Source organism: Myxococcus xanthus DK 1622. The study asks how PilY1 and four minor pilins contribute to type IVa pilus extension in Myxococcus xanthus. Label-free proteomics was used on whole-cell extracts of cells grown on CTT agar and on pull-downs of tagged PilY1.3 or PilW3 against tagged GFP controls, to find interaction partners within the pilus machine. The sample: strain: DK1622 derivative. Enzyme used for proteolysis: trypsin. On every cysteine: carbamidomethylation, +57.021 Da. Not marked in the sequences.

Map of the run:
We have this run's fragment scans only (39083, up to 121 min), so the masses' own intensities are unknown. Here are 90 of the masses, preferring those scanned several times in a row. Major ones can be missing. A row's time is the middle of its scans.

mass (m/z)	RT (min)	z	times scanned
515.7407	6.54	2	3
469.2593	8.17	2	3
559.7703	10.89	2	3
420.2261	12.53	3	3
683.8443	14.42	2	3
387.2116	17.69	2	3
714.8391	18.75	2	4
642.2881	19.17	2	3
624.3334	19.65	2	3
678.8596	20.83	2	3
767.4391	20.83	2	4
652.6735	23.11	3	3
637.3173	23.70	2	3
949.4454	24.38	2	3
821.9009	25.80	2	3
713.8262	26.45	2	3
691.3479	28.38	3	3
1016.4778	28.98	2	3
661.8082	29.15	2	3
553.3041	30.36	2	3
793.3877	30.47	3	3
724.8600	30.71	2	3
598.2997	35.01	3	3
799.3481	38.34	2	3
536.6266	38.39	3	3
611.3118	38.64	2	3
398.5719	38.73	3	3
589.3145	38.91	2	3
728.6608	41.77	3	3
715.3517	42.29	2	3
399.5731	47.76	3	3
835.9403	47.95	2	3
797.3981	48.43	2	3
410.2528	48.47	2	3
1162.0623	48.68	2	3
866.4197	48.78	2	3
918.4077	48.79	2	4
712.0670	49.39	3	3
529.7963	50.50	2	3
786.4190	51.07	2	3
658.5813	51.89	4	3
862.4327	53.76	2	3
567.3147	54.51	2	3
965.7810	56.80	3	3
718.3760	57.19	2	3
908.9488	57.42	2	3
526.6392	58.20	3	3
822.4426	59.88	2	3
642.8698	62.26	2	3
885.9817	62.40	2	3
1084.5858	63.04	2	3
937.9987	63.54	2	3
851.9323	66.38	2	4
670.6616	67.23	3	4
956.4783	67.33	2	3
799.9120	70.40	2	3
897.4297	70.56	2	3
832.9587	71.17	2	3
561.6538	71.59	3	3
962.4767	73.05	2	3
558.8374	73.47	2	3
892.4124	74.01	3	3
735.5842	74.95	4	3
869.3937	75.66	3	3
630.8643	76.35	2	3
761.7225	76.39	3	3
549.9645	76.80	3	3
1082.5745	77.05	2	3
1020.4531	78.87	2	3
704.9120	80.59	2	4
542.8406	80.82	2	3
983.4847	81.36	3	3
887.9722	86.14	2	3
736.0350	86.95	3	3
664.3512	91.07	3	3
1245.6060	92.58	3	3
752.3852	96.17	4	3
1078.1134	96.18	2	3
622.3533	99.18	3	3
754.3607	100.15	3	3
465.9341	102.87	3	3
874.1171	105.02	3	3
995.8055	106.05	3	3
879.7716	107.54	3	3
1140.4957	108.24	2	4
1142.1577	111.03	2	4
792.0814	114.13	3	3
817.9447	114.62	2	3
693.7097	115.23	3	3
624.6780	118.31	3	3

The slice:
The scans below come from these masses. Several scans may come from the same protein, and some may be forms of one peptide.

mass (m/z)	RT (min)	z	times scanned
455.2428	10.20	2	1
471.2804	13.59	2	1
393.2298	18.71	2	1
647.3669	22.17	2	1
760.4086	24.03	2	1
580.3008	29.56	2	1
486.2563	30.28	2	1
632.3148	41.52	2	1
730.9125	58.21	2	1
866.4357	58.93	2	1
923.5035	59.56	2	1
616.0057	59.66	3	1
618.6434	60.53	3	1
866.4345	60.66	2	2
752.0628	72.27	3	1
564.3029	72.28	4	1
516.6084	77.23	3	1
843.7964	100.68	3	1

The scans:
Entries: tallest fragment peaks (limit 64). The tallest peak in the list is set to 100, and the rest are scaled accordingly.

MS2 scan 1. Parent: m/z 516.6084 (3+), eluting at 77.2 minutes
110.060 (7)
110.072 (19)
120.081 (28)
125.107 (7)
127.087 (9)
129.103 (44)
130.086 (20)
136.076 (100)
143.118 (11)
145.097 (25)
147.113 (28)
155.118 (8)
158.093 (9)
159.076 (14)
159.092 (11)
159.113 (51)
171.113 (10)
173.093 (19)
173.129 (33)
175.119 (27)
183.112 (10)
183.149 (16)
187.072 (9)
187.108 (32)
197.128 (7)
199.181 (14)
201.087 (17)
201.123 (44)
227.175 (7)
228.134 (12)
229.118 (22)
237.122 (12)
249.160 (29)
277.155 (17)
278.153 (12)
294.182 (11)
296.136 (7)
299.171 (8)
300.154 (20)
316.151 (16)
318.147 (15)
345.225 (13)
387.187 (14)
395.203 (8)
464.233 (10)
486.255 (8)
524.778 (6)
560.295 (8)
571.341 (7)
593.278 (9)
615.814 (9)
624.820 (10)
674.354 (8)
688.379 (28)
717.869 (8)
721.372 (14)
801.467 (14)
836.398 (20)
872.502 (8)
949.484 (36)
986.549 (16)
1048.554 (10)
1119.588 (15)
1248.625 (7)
Rank 1: LSVEAVLDKEWMK
Conf.: almost certain
Protein: Uncharacterized protein (MXAN_6092, Q1CZE6)
Peak identities: 147.113 -> y1+, 278.153 -> y2+, 464.233 -> y3+, 593.278 -> y4+, 721.372 -> y5+, 836.398 -> y6+, 949.484 -> y7+, 1048.554 -> y8+, 524.778 -> y8++, 1119.588 -> y9+, 560.295 -> y9++, 1248.625 -> y10+, 624.820 -> y10++, 674.354 -> y11++, 717.869 -> y12++, 201.123 -> b2+, 129.103 -> y1-H2O+, 130.086 -> y1-NH3+, 615.814 -> y10-H2O++, 183.112 -> b2-H2O+, 173.129 -> a2+, 300.154 -> int. VEA, 316.151 -> int. SVE, 387.187 -> int. SVEA, 486.255 -> int. LDKE, 159.092 -> immonium W
Probably co-isolated: ATYLLNALGTHVFK [z=3] - 173.093 -> b2+, 294.182 -> y2+, 688.379 -> y6+, 801.467 -> y7+, 872.502 -> y8+, 986.549 -> y9+

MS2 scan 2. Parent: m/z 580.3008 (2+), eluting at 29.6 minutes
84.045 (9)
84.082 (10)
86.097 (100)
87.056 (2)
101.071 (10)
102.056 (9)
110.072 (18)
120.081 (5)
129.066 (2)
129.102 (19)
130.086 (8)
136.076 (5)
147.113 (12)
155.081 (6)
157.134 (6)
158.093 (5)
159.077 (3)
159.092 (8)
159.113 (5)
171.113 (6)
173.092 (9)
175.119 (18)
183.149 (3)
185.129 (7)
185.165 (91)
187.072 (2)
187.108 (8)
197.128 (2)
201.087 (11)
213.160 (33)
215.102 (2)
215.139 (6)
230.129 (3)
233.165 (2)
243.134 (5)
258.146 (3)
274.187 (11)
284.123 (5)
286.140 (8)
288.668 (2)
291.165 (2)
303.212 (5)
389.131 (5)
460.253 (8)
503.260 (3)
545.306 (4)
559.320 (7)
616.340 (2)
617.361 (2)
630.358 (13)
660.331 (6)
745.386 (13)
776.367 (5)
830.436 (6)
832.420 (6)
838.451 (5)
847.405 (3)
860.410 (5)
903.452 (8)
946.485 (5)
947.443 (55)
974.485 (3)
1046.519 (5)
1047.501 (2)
Rank 1: LVSDDAVGEVR
Conf.: almost certain
Protein: RibD domain protein (MXAN_1250, Q1DCW4)
Peak identities: 175.119 -> y1+, 274.187 -> y2+, 460.253 -> y4+, 559.320 -> y5+, 630.358 -> y6+, 745.386 -> y7+, 860.410 -> y8+, 947.443 -> y9+, 1046.519 -> y10+, 213.160 -> b2+, 158.093 -> y1-NH3+, 185.165 -> a2+, 159.077 -> int. DA-CO, 159.113 -> int. VS-CO, 171.113 -> int. AV, 187.072 -> int. DA, 187.108 -> int. VS, 286.140 -> int. DAV, 389.131 -> int. SDDA, 84.045 -> immonium E-H2O, 86.097 -> immonium L/I, 102.056 -> immonium E

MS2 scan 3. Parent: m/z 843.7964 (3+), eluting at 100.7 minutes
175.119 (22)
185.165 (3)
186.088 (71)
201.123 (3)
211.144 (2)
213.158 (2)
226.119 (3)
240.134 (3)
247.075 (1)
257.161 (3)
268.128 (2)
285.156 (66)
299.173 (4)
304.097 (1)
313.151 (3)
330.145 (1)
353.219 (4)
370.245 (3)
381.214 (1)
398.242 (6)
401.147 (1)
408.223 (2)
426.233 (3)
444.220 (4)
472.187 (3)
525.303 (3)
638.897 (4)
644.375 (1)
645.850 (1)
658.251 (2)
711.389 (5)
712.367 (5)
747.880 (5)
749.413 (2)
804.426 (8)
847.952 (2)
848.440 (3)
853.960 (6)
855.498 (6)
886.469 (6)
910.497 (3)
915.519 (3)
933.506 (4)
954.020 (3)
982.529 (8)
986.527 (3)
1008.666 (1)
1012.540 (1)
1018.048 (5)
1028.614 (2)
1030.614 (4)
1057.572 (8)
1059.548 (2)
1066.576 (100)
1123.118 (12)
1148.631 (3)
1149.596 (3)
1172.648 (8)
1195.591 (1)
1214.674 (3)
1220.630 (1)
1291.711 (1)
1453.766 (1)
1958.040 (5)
Rank 1: GQVLPAGSIVLAGAATAAHMLRPGDR
Conf.: almost certain
Protein: 4-oxalocrotonate decarboxylase (MXAN_0925, Q1DDT7)
Peak identities: 175.119 -> y1+, 444.220 -> y4+, 712.367 -> y14++, 747.880 -> y15++, 804.426 -> y16++, 853.960 -> y17++, 910.497 -> y18++, 954.020 -> y19++, 982.529 -> y20++, 1018.048 -> y21++, 1066.576 -> y22++, 1123.118 -> y23++, 1172.648 -> y24++, 186.088 -> b2+, 285.156 -> b3+, 398.242 -> b4+, 330.145 -> y3-NH3+, 1057.572 -> y22-H2O++, 268.128 -> b3-NH3+, 381.214 -> b4-NH3+, 257.161 -> a3+, 370.245 -> a4+, 185.165 -> int. VL-CO, 201.123 -> int. SI, 211.144 -> int. LP, 213.158 -> int. VL, 226.119 -> int. PAG, 313.151 -> int. PAGS, 426.233 -> int. PAGSI, 525.303 -> int. PAGSIV

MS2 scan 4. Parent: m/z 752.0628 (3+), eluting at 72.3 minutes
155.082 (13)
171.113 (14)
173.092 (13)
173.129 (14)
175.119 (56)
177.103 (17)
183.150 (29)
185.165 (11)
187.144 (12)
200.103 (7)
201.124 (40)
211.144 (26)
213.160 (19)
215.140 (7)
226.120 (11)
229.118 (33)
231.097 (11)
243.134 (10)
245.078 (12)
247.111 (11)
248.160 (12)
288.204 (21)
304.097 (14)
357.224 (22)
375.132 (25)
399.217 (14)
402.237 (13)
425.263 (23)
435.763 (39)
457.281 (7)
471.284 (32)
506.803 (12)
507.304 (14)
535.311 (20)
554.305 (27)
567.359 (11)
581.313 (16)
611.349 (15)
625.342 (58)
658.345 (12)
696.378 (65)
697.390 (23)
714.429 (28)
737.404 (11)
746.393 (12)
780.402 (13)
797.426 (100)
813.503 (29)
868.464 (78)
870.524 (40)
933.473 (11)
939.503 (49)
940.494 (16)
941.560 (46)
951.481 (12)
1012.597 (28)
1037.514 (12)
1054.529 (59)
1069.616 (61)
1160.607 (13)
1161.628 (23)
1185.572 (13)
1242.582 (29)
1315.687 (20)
Rank 1: SLRPLFVGAAGMDAATAAEHIR
Conf.: almost certain
Protein: Endonuclease V (MXAN_7049, Q1CWR1)
Peak identities: 175.119 -> y1+, 288.204 -> y2+, 425.263 -> y3+, 554.305 -> y4+, 625.342 -> y5+, 696.378 -> y6+, 797.426 -> y7+, 399.217 -> y7++, 868.464 -> y8+, 939.503 -> y9+, 1054.529 -> y10+, 1185.572 -> y11+, 1242.582 -> y12+, 201.124 -> b2+, 357.224 -> b3+, 567.359 -> b5+, 714.429 -> b6+, 813.503 -> b7+, 870.524 -> b8+, 435.763 -> b8++, 941.560 -> b9+, 471.284 -> b9++, 1012.597 -> b10+, 506.803 -> b10++, 1069.616 -> b11+, 535.311 -> b11++, 1315.687 -> b13+, 658.345 -> b13++, 780.402 -> y7-NH3+, 1037.514 -> y10-NH3+, 173.129 -> a2+, 746.393 -> prec-NH3+++, 155.082 -> int. AT-H2O, 173.092 -> int. AT, 183.150 -> int. PL-CO, 200.103 -> int. GAA, 211.144 -> int. PL, 304.097 -> int. GMD, 375.132 -> int. AGMD, 457.281 -> int. PLFV, 507.304 -> b10++ isotope

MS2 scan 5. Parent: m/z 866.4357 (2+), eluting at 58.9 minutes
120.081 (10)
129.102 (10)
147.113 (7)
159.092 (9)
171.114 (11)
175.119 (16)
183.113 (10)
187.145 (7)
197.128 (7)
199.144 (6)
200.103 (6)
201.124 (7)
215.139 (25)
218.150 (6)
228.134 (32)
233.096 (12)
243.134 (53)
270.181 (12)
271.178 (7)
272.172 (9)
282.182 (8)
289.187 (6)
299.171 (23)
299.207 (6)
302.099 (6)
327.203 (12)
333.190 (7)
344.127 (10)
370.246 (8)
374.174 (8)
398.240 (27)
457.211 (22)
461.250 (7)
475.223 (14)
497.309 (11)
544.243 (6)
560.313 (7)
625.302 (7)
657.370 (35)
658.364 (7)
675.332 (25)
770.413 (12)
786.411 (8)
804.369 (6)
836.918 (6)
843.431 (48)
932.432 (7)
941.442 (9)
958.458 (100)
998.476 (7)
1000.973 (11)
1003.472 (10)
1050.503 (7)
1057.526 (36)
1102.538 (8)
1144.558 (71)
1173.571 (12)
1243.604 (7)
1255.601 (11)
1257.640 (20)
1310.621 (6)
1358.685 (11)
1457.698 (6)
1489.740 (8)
Rank 1: LEMTLSVN[+0.9840]GEPVQSAR
Conf.: almost certain
Protein: 4-oxalocrotonate decarboxylase (MXAN_0925, Q1DDT7)
Peak identities: 175.119 -> y1+, 333.190 -> y3+, 461.250 -> y4+, 560.313 -> y5+, 657.370 -> y6+, 786.411 -> y7+, 843.431 -> y8+, 958.458 -> y9+, 1057.526 -> y10+, 1144.558 -> y11+, 1257.640 -> y12+, 1358.685 -> y13+, 1489.740 -> y14+, 243.134 -> b2+, 374.174 -> b3+, 475.223 -> b4+, 675.332 -> b6+, 941.442 -> y9-NH3+, 457.211 -> b4-H2O+, 215.139 -> a2+, 183.113 -> int. LS-H2O, 197.128 -> int. PV, 201.124 -> int. LS, 228.134 -> int. VQ, 233.096 -> int. MT, 302.099 -> int. N[+0.9840]GE

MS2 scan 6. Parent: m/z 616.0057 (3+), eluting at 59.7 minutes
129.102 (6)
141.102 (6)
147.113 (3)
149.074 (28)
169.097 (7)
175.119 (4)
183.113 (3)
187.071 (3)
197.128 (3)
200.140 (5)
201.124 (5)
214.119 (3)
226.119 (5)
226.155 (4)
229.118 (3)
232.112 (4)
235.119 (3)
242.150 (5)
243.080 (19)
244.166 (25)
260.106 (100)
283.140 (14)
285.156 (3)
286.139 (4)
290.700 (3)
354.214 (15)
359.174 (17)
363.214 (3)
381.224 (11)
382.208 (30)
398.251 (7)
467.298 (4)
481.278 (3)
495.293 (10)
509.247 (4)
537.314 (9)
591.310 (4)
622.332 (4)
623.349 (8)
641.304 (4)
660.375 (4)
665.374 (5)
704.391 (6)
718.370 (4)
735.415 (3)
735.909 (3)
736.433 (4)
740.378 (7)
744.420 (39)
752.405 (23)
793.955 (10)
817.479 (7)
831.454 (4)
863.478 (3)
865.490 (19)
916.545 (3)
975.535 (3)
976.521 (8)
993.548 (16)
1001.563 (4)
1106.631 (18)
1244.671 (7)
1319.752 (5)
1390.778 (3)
Rank 1: MQVPAGGVIQLSQGVHPK
Conf.: almost certain
Protein: 4-oxalocrotonate decarboxylase (MXAN_0925, Q1DDT7)
Peak identities: 147.113 -> y1+, 244.166 -> y2+, 381.224 -> y3+, 537.314 -> y5+, 665.374 -> y6+, 752.405 -> y7+, 865.490 -> y8+, 993.548 -> y9+, 1106.631 -> y10+, 1319.752 -> y13+, 660.375 -> y13++, 1390.778 -> y14+, 744.420 -> y15++, 793.955 -> y16++, 260.106 -> b2+, 359.174 -> b3+, 641.304 -> b7+, 740.378 -> b8+, 129.102 -> y1-H2O+, 226.155 -> y2-H2O+, 363.214 -> y3-H2O+, 975.535 -> y9-H2O+, 976.521 -> y9-NH3+, 623.349 -> y12-NH3++, 735.415 -> y15-H2O++, 735.909 -> y15-NH3++, 243.080 -> b2-NH3+, 232.112 -> a2+, 141.102 -> int. PA-CO, 169.097 -> int. PA, 183.113 -> int. LS-H2O, 197.128 -> int. VP, 201.124 -> int. LS, 214.119 -> int. GGV, 226.119 -> int. PAG, 235.119 -> int. HP, 242.150 -> int. IQ, 283.140 -> int. PAGG, 285.156 -> int. QGV, 382.208 -> int. PAGGV, 495.293 -> int. PAGGVI
Probably co-isolated: VEGLLTEELAR [z=2] - 175.119 -> y1+, 229.118 -> b2+, 286.139 -> b3+, 718.370 -> y6+, 831.454 -> y7+, 1001.563 -> y9+

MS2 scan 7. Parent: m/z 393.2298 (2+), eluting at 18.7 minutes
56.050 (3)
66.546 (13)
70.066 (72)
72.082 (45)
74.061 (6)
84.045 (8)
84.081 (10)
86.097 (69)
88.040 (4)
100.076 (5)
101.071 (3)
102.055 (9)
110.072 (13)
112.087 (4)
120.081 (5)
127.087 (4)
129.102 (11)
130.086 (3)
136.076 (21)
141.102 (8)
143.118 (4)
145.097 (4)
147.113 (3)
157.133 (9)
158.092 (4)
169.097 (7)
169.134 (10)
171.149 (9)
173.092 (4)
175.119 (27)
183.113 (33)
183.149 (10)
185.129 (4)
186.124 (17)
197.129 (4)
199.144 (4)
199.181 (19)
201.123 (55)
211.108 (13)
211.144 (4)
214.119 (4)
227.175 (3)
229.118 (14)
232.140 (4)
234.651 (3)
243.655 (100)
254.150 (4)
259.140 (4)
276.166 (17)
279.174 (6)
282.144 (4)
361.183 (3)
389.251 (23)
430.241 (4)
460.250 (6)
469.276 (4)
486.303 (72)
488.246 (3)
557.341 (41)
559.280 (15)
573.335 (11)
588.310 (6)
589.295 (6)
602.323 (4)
Rank 1: EVAPLTR
Conf.: almost certain
Protein: 4-oxalocrotonate decarboxylase (MXAN_0925, Q1DDT7)
Peak identities: 175.119 -> y1+, 276.166 -> y2+, 389.251 -> y3+, 486.303 -> y4+, 243.655 -> y4++, 557.341 -> y5+, 279.174 -> y5++, 229.118 -> b2+, 158.092 -> y1-NH3+, 259.140 -> y2-NH3+, 469.276 -> y4-NH3+, 234.651 -> y4-H2O++, 211.108 -> b2-H2O+, 282.144 -> b3-H2O+, 102.055 -> a1+, 201.123 -> a2+, 141.102 -> int. AP-CO, 169.097 -> int. AP, 183.149 -> int. PL-CO, 211.144 -> int. PL, 70.066 -> immonium P, 72.082 -> immonium V, 74.061 -> immonium T, 84.045 -> immonium E-H2O, 86.097 -> immonium L/I, 112.087 -> immonium R-NH3

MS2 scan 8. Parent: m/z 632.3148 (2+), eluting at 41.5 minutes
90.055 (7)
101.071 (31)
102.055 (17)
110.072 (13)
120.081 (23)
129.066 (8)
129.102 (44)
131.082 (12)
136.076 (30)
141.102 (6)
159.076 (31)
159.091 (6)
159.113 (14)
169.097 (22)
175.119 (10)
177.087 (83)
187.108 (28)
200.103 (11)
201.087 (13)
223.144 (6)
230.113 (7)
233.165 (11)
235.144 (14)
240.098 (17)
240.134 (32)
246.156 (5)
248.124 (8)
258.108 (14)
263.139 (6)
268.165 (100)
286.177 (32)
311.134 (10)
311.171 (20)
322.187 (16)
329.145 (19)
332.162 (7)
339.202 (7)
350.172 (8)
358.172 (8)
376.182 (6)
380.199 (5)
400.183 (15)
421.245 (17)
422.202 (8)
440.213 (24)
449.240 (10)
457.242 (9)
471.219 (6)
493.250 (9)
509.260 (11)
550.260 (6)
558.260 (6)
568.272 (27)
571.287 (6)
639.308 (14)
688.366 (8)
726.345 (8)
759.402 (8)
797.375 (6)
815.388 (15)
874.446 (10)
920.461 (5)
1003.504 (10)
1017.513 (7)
Rank 1: VSVYPAAAEQASA
Conf.: almost certain
Protein: Large ribosomal subunit protein bL27 (rpmA, Q1DC96)
Peak identities: 90.055 -> y1+, 177.087 -> y2+, 248.124 -> y3+, 376.182 -> y4+, 815.388 -> y9+, 187.108 -> b2+, 286.177 -> b3+, 449.240 -> b4+, 688.366 -> b7+, 759.402 -> b8+, 159.076 -> y2-H2O+, 230.113 -> y3-H2O+, 358.172 -> y4-H2O+, 797.375 -> y9-H2O+, 169.097 -> b2-H2O+, 268.165 -> b3-H2O+, 159.113 -> a2+, 421.245 -> a4+, 200.103 -> int. QA, 201.087 -> int. AE, 235.144 -> int. VY-CO, 240.098 -> int. EQ-H2O, 240.134 -> int. PAA, 258.108 -> int. EQ, 263.139 -> int. VY, 311.134 -> int. AEQ-H2O, 311.171 -> int. PAAA, 329.145 -> int. AEQ, 332.162 -> int. YPA, 350.172 -> int. SVY, 400.183 -> int. AAEQ, 440.213 -> int. PAAAE, 568.272 -> int. PAAAEQ, 101.071 -> immonium Q, 102.055 -> immonium E, 136.076 -> immonium Y

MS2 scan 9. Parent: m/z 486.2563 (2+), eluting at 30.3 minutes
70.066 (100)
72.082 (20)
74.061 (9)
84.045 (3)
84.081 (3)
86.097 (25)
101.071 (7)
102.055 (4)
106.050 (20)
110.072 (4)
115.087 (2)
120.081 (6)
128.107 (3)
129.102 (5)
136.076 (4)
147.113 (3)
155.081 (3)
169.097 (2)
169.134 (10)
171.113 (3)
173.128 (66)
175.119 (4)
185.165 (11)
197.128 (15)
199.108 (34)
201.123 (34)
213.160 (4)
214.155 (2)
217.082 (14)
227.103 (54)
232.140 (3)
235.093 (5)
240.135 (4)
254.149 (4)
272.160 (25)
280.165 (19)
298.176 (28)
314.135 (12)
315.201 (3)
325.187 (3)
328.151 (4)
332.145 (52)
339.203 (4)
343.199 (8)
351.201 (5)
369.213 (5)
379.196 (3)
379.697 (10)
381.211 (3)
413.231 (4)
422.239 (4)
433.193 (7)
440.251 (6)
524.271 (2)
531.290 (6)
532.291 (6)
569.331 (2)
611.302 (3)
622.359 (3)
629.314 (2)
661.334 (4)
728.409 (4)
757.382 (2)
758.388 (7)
Rank 1: TVAAPVTPES
Conf.: almost certain
Protein: Uncharacterized protein (MXAN_6302, Q1CYU6)
Peak identities: 106.050 -> y1+, 235.093 -> y2+, 332.145 -> y3+, 433.193 -> y4+, 629.314 -> y6+, 201.123 -> b2+, 272.160 -> b3+, 343.199 -> b4+, 440.251 -> b5+, 217.082 -> y2-H2O+, 314.135 -> y3-H2O+, 611.302 -> y6-H2O+, 254.149 -> b3-H2O+, 325.187 -> b4-H2O+, 422.239 -> b5-H2O+, 622.359 -> b7-H2O+, 74.061 -> a1+, 173.128 -> a2+, 315.201 -> a4+, 169.097 -> int. AP, 169.134 -> int. PV-CO, 171.113 -> int. VA, 197.128 -> int. PV, 199.108 -> int. TP, 227.103 -> int. PE, 240.135 -> int. AAP, 280.165 -> int. PVT-H2O, 298.176 -> int. PVT, 328.151 -> int. TPE, 339.203 -> int. VAAP, 369.213 -> int. APVT, 524.271 -> int. PVTPE, 70.066 -> immonium P, 72.082 -> immonium V, 84.045 -> immonium E-H2O, 102.055 -> immonium E

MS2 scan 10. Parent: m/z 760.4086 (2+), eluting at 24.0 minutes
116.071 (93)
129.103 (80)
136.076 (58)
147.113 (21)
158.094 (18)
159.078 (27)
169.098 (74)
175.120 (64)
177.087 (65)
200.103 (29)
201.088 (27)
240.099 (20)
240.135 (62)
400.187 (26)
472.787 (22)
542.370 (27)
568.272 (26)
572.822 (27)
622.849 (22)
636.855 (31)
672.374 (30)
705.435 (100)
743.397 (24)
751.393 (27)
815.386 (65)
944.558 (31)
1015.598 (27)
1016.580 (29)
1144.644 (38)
Against scan 8, this peptide measures about 256.19 Da heavier. Recurring here: scan 8's y2+ and y9+. Moved by the same mass: scan 8's b3+ to 542.370 (b5+ here), b4+ to 705.435 (b6+ here), b7+ to 944.558 (b9+ here), b8+ to 1015.598 (b10+ here).
Rank 1: KKVSVYPAAAEQASA
Conf.: almost certain
Protein: Large ribosomal subunit protein bL27 (rpmA, Q1DC96)
Peak identities: 177.087 -> y2+, 815.386 -> y9+, 542.370 -> b5+, 705.435 -> b6+, 944.558 -> b9+, 472.787 -> b9++, 1015.598 -> b10+, 1144.644 -> b11+, 572.822 -> b11++, 636.855 -> b12++, 672.374 -> b13++, 159.078 -> y2-H2O+, 169.098 -> int. PA, 200.103 -> int. QA, 201.088 -> int. AE, 240.135 -> int. PAA, 400.187 -> int. AAEQ, 568.272 -> int. PAAAEQ, 136.076 -> immonium Y

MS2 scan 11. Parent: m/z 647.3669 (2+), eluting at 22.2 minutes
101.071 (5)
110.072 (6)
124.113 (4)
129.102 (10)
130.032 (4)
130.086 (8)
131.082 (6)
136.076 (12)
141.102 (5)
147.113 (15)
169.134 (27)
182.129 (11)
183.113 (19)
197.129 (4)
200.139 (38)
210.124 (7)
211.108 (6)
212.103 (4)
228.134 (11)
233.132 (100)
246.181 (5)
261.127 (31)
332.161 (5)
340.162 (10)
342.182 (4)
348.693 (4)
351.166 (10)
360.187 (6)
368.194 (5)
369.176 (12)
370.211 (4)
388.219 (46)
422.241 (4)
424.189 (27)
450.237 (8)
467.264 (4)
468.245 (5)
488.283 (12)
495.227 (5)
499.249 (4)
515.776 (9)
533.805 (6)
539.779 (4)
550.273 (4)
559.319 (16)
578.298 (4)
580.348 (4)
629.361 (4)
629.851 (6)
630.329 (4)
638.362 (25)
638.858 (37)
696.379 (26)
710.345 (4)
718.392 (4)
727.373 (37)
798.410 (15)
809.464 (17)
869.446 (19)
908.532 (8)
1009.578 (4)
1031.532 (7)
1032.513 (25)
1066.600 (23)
Rank 1: QVGTVIHAGANVK
Conf.: almost certain
Protein: Large ribosomal subunit protein bL27 (rpmA, Q1DC96)
Peak identities: 147.113 -> y1+, 246.181 -> y2+, 488.283 -> y5+, 559.319 -> y6+, 696.379 -> y7+, 348.693 -> y7++, 809.464 -> y8+, 908.532 -> y9+, 1009.578 -> y10+, 1066.600 -> y11+, 533.805 -> y11++, 228.134 -> b2+, 129.102 -> y1-H2O+, 130.086 -> y1-NH3+, 210.124 -> b2-H2O+, 211.108 -> b2-NH3+, 368.194 -> b4-H2O+, 369.176 -> b4-NH3+, 467.264 -> b5-H2O+, 468.245 -> b5-NH3+, 580.348 -> b6-H2O+, 718.392 -> b7-NH3+, 1031.532 -> b11-NH3+, 515.776 -> b11-H2O++, 101.071 -> a1+, 200.139 -> a2+, 638.362 -> prec-H2O++, 638.858 -> prec-NH3++, 110.072 -> immonium H
Probably co-isolated: M[+15.9949]IYAAPNQPGSK [z=2] - 261.127 -> b2+, 388.219 -> y4+, 424.189 -> b3+, 495.227 -> b4+, 727.373 -> y7+, 798.410 -> y8+, 869.446 -> y9+, 1032.513 -> y10+

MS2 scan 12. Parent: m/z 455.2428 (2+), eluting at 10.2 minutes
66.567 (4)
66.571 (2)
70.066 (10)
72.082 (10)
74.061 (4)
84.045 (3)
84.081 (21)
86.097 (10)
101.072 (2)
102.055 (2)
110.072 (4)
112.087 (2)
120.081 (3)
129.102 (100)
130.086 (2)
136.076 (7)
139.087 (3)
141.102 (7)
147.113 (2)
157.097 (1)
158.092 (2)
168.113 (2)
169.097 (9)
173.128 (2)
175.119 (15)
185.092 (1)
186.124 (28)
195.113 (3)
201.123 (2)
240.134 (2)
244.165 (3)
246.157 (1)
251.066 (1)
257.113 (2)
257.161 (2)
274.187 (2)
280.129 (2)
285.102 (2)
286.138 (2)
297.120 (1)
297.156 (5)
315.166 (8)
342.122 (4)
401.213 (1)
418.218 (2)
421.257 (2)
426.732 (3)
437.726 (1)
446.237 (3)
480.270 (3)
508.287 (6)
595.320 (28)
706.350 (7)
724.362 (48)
Rank 1: GKESSFVR
Conf.: almost certain
Protein: Orotate phosphoribosyltransferase (MXAN_4234, Q1D4L4)
Peak identities: 175.119 -> y1+, 274.187 -> y2+, 421.257 -> y3+, 508.287 -> y4+, 595.320 -> y5+, 724.362 -> y6+, 426.732 -> y7++, 186.124 -> b2+, 315.166 -> b3+, 158.092 -> y1-NH3+, 257.161 -> y2-NH3+, 706.350 -> y6-H2O+, 418.218 -> y7-NH3++, 168.113 -> b2-H2O+, 169.097 -> b2-NH3+, 297.156 -> b3-H2O+, 446.237 -> prec-H2O++, 72.082 -> immonium V, 84.045 -> immonium E-H2O, 84.081 -> immonium K-NH3, 102.055 -> immonium E, 112.087 -> immonium R-NH3, 120.081 -> immonium F

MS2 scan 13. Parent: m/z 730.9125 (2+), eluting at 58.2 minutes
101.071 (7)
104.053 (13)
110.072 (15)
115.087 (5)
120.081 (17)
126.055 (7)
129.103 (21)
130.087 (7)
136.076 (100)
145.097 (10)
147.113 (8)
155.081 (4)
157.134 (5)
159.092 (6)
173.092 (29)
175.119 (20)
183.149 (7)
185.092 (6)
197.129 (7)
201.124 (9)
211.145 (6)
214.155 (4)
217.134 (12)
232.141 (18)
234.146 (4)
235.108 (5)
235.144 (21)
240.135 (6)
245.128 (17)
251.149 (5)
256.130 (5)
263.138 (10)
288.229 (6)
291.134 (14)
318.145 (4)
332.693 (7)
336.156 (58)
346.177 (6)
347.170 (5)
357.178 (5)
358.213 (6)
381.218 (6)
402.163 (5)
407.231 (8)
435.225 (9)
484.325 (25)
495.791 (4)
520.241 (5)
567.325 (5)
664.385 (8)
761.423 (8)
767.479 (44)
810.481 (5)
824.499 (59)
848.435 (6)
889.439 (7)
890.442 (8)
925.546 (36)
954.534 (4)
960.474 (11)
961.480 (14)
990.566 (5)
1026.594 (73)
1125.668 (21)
Rank 1: TAYVTTGPSVPVLR
Conf.: almost certain
Protein: Endonuclease V (MXAN_7049, Q1CWR1)
Peak identities: 175.119 -> y1+, 484.325 -> y4+, 767.479 -> y7+, 824.499 -> y8+, 925.546 -> y9+, 1026.594 -> y10+, 1125.668 -> y11+, 173.092 -> b2+, 336.156 -> b3+, 435.225 -> b4+, 155.081 -> b2-H2O+, 318.145 -> b3-H2O+, 145.097 -> a2+, 407.231 -> a4+, 185.092 -> int. PS, 197.129 -> int. VP, 201.124 -> int. VT, 235.108 -> int. AY, 235.144 -> int. YV-CO, 256.130 -> int. TGP, 263.138 -> int. YV, 357.178 -> int. TTGP, 136.076 -> immonium Y

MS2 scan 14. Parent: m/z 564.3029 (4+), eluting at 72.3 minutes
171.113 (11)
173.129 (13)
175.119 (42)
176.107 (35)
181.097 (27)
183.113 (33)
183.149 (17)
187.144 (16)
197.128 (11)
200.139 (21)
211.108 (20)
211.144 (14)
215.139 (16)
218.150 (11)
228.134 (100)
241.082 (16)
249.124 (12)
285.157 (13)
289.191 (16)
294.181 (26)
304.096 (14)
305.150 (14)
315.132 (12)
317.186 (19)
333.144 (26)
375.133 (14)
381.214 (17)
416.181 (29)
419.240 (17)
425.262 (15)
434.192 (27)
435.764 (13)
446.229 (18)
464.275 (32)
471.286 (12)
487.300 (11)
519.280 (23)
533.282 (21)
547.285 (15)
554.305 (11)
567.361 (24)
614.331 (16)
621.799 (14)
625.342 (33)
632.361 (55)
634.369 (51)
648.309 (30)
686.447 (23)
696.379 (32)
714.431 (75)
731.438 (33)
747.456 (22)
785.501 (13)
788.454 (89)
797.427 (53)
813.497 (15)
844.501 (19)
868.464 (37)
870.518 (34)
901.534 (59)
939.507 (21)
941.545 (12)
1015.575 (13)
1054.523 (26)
Same neutral mass as scan 4, in a different charge state and at about the same time. Shared peaks include scan 4's y3+, y4+, y5+, y6+, y7+, y8+, y9+ and y10+.
Rank 1: SLRPLFVGAAGMDAATAAEHIR
Conf.: highly likely
Protein: Endonuclease V (MXAN_7049, Q1CWR1)
Peak identities: 175.119 -> y1+, 425.262 -> y3+, 554.305 -> y4+, 625.342 -> y5+, 696.379 -> y6+, 797.427 -> y7+, 868.464 -> y8+, 939.507 -> y9+, 1054.523 -> y10+, 621.799 -> y12++, 567.361 -> b5+, 714.431 -> b6+, 813.497 -> b7+, 870.518 -> b8+, 435.764 -> b8++, 471.286 -> b9++, 648.309 -> y13-H2O++, 183.113 -> b2-H2O+, 173.129 -> a2+, 785.501 -> a7+, 228.134 -> int. VGA, 304.096 -> int. GMD, 375.133 -> int. AGMD

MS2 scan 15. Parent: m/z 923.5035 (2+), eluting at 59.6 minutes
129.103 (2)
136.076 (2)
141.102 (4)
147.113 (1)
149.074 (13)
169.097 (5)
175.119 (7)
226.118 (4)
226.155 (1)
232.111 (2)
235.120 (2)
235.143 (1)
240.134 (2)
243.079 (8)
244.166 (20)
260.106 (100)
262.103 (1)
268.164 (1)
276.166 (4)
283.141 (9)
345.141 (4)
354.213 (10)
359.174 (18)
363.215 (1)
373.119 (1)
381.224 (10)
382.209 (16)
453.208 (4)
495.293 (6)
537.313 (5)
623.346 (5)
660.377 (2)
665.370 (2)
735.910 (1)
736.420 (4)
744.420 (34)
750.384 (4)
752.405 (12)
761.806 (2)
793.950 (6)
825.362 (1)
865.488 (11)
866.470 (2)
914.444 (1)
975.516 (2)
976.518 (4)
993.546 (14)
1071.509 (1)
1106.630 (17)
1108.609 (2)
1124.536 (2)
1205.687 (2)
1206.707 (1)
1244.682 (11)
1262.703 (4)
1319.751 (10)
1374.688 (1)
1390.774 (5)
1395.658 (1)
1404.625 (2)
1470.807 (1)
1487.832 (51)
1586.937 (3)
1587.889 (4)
The same neutral mass as scan 6, in a different charge state and at about the same time. Shared peaks include that scan's y8+, y9+, y10+, y13+, y13++, y14+, y15++ and y16++.
Rank 1: MQVPAGGVIQLSQGVHPK
Conf.: almost certain
Protein: 4-oxalocrotonate decarboxylase (MXAN_0925, Q1DDT7)
Peak identities: 147.113 -> y1+, 244.166 -> y2+, 381.224 -> y3+, 537.313 -> y5+, 665.370 -> y6+, 752.405 -> y7+, 865.488 -> y8+, 993.546 -> y9+, 1106.630 -> y10+, 1205.687 -> y11+, 1319.751 -> y13+, 660.377 -> y13++, 1390.774 -> y14+, 1487.832 -> y15+, 744.420 -> y15++, 793.950 -> y16++, 260.106 -> b2+, 359.174 -> b3+, 129.103 -> y1-H2O+, 226.155 -> y2-H2O+, 363.215 -> y3-H2O+, 976.518 -> y9-NH3+, 623.346 -> y12-NH3++, 1470.807 -> y15-NH3+, 735.910 -> y15-NH3++, 243.079 -> b2-NH3+, 232.111 -> a2+, 141.102 -> int. PA-CO, 169.097 -> int. PA, 226.118 -> int. PAG, 235.120 -> int. HP, 268.164 -> int. VPA, 283.141 -> int. PAGG, 382.209 -> int. PAGGV, 495.293 -> int. PAGGVI

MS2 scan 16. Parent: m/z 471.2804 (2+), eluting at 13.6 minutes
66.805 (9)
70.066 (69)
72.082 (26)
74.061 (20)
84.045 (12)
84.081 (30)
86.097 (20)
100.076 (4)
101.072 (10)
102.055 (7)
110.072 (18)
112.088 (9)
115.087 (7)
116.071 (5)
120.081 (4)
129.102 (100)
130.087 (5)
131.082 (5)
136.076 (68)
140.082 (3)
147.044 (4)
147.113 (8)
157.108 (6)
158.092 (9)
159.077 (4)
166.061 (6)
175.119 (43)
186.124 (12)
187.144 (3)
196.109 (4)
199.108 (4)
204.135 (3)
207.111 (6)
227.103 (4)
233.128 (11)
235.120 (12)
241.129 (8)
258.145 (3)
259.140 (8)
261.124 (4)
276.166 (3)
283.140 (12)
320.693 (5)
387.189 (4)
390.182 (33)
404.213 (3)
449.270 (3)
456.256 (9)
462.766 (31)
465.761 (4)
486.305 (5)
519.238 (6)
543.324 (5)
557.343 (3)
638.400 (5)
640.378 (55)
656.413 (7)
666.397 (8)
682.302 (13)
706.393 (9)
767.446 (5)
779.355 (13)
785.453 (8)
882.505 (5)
Against scan 7, the neutral mass is about 156.10 Da heavier. The peaks in common include scan 7's y1+, y2+, y4+ and y5+.
Rank 1: REVAPLTR
Conf.: almost certain
Protein: 4-oxalocrotonate decarboxylase (MXAN_0925, Q1DDT7)
Peak identities: 175.119 -> y1+, 276.166 -> y2+, 486.305 -> y4+, 557.343 -> y5+, 656.413 -> y6+, 785.453 -> y7+, 456.256 -> b4+, 666.397 -> b6+, 767.446 -> b7+, 157.108 -> y1-H2O+, 158.092 -> y1-NH3+, 259.140 -> y2-NH3+, 638.400 -> y6-H2O+, 462.766 -> prec-NH3++, 70.066 -> immonium P, 72.082 -> immonium V, 74.061 -> immonium T, 84.045 -> immonium E-H2O, 86.097 -> immonium L/I, 102.055 -> immonium E, 112.088 -> immonium R-NH3

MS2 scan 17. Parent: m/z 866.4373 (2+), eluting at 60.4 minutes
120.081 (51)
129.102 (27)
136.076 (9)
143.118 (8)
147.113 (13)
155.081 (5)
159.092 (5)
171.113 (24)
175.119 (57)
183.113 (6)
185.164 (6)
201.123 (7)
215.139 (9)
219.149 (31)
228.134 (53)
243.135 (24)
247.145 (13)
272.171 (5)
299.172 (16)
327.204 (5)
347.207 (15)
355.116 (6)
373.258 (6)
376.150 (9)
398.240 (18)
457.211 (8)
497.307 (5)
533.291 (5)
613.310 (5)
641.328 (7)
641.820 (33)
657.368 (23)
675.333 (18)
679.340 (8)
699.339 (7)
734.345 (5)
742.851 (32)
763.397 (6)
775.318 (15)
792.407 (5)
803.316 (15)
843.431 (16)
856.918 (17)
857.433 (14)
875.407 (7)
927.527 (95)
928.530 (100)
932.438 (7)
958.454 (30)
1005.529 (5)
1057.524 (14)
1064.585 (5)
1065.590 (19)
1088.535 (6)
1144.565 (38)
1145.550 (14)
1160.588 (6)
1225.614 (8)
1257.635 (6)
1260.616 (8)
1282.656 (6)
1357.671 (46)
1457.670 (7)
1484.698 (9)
The same precursor as scan 5. Recurring here: scan 5's b6+, y1+, y6+, y8+, y9+, y10+, y11+ and y12+.
Rank 1: LEMTLSVN[+0.9840]GEPVQSAR
Conf.: almost certain
Protein: 4-oxalocrotonate decarboxylase (MXAN_0925, Q1DDT7)
Peak identities: 175.119 -> y1+, 657.368 -> y6+, 843.431 -> y8+, 958.454 -> y9+, 1057.524 -> y10+, 1144.565 -> y11+, 1257.635 -> y12+, 243.135 -> b2+, 675.333 -> b6+, 457.211 -> b4-H2O+, 215.139 -> a2+, 857.433 -> prec-H2O++

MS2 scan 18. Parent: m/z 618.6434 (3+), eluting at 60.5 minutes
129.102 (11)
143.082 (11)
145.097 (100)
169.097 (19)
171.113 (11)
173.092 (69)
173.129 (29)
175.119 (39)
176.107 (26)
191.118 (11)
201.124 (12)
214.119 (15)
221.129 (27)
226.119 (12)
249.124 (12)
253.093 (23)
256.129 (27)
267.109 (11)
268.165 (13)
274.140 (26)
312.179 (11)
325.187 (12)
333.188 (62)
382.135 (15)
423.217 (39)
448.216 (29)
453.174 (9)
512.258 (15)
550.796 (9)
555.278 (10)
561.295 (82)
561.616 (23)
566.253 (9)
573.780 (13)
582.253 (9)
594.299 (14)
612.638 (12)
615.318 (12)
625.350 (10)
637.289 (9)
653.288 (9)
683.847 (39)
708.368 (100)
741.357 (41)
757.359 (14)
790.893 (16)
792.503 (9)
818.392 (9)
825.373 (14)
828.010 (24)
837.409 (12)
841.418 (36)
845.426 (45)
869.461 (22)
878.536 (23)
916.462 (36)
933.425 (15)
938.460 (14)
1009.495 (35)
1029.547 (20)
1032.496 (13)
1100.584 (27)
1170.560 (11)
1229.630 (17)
Rank 1: TATVDHEALAHFLDSAR
Conf.: almost certain
Protein: 4-oxalocrotonate decarboxylase (MXAN_0925, Q1DDT7)
Peak identities: 175.119 -> y1+, 333.188 -> y3+, 448.216 -> y4+, 561.295 -> y5+, 708.368 -> y6+, 845.426 -> y7+, 423.217 -> y7++, 916.462 -> y8+, 1029.547 -> y9+, 1100.584 -> y10+, 550.796 -> y10++, 1229.630 -> y11+, 615.318 -> y11++, 683.847 -> y12++, 741.357 -> y13++, 790.893 -> y14++, 841.418 -> y15++, 173.092 -> b2+, 274.140 -> b3+, 825.373 -> b8+, 938.460 -> b9+, 1009.495 -> b10+, 573.780 -> b11++, 256.129 -> b3-H2O+, 145.097 -> a2+, 612.638 -> prec-H2O+++, 173.129 -> int. TV-CO, 201.124 -> int. TV, 253.093 -> int. DH, 267.109 -> int. HE, 382.135 -> int. DHE, 453.174 -> int. DHEA

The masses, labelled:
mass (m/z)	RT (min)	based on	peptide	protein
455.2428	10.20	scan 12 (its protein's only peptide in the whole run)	GKESSFVR	Orotate phosphoribosyltransferase (Q1D4L4) (rests on one peptide)
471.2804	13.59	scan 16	REVAPLTR	4-oxalocrotonate decarboxylase (Q1DDT7)
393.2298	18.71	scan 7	EVAPLTR	4-oxalocrotonate decarboxylase (Q1DDT7)
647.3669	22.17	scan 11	QVGTVIHAGANVK	rpmA
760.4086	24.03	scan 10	KKVSVYPAAAEQASA	rpmA
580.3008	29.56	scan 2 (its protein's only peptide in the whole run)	LVSDDAVGEVR	RibD domain protein (Q1DCW4) (rests on one peptide)
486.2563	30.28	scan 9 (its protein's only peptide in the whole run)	TVAAPVTPES	Uncharacterized protein (Q1CYU6) (rests on one peptide)
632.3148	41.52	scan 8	VSVYPAAAEQASA	rpmA
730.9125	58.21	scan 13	TAYVTTGPSVPVLR	Endonuclease V (Q1CWR1)
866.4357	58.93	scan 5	LEMTLSVN[+0.9840]GEPVQSAR	4-oxalocrotonate decarboxylase (Q1DDT7)
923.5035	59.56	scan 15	MQVPAGGVIQLSQGVHPK	4-oxalocrotonate decarboxylase (Q1DDT7)
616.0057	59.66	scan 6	MQVPAGGVIQLSQGVHPK	4-oxalocrotonate decarboxylase (Q1DDT7)
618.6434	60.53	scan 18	TATVDHEALAHFLDSAR	4-oxalocrotonate decarboxylase (Q1DDT7)
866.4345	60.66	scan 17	LEMTLSVN[+0.9840]GEPVQSAR	4-oxalocrotonate decarboxylase (Q1DDT7)
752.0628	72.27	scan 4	SLRPLFVGAAGMDAATAAEHIR	Endonuclease V (Q1CWR1)
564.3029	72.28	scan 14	SLRPLFVGAAGMDAATAAEHIR	Endonuclease V (Q1CWR1)
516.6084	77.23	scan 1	LSVEAVLDKEWMK	Uncharacterized protein (Q1CZE6)
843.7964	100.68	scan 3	GQVLPAGSIVLAGAATAAHMLRPGDR	4-oxalocrotonate decarboxylase (Q1DDT7)

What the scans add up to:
- Scans 3, 5, 6, 7, 15, 16, 17 and 18: 6 peptides of 4-oxalocrotonate decarboxylase (MXAN_0925, Q1DDT7). These scans cover residues 2-18, 22-29, 87-104, 182-197 and 220-245 of its 261 residues.
- Scans 4, 13 and 14: 2 peptides of Endonuclease V (MXAN_7049, Q1CWR1). These scans cover residues 105-118 and 121-142 of its 164 residues.
- Scans 8, 10 and 11: 3 peptides of Large ribosomal subunit protein bL27 (rpmA, Q1DC96). These scans cover residues 40-52 and 77-91 of its 91 residues.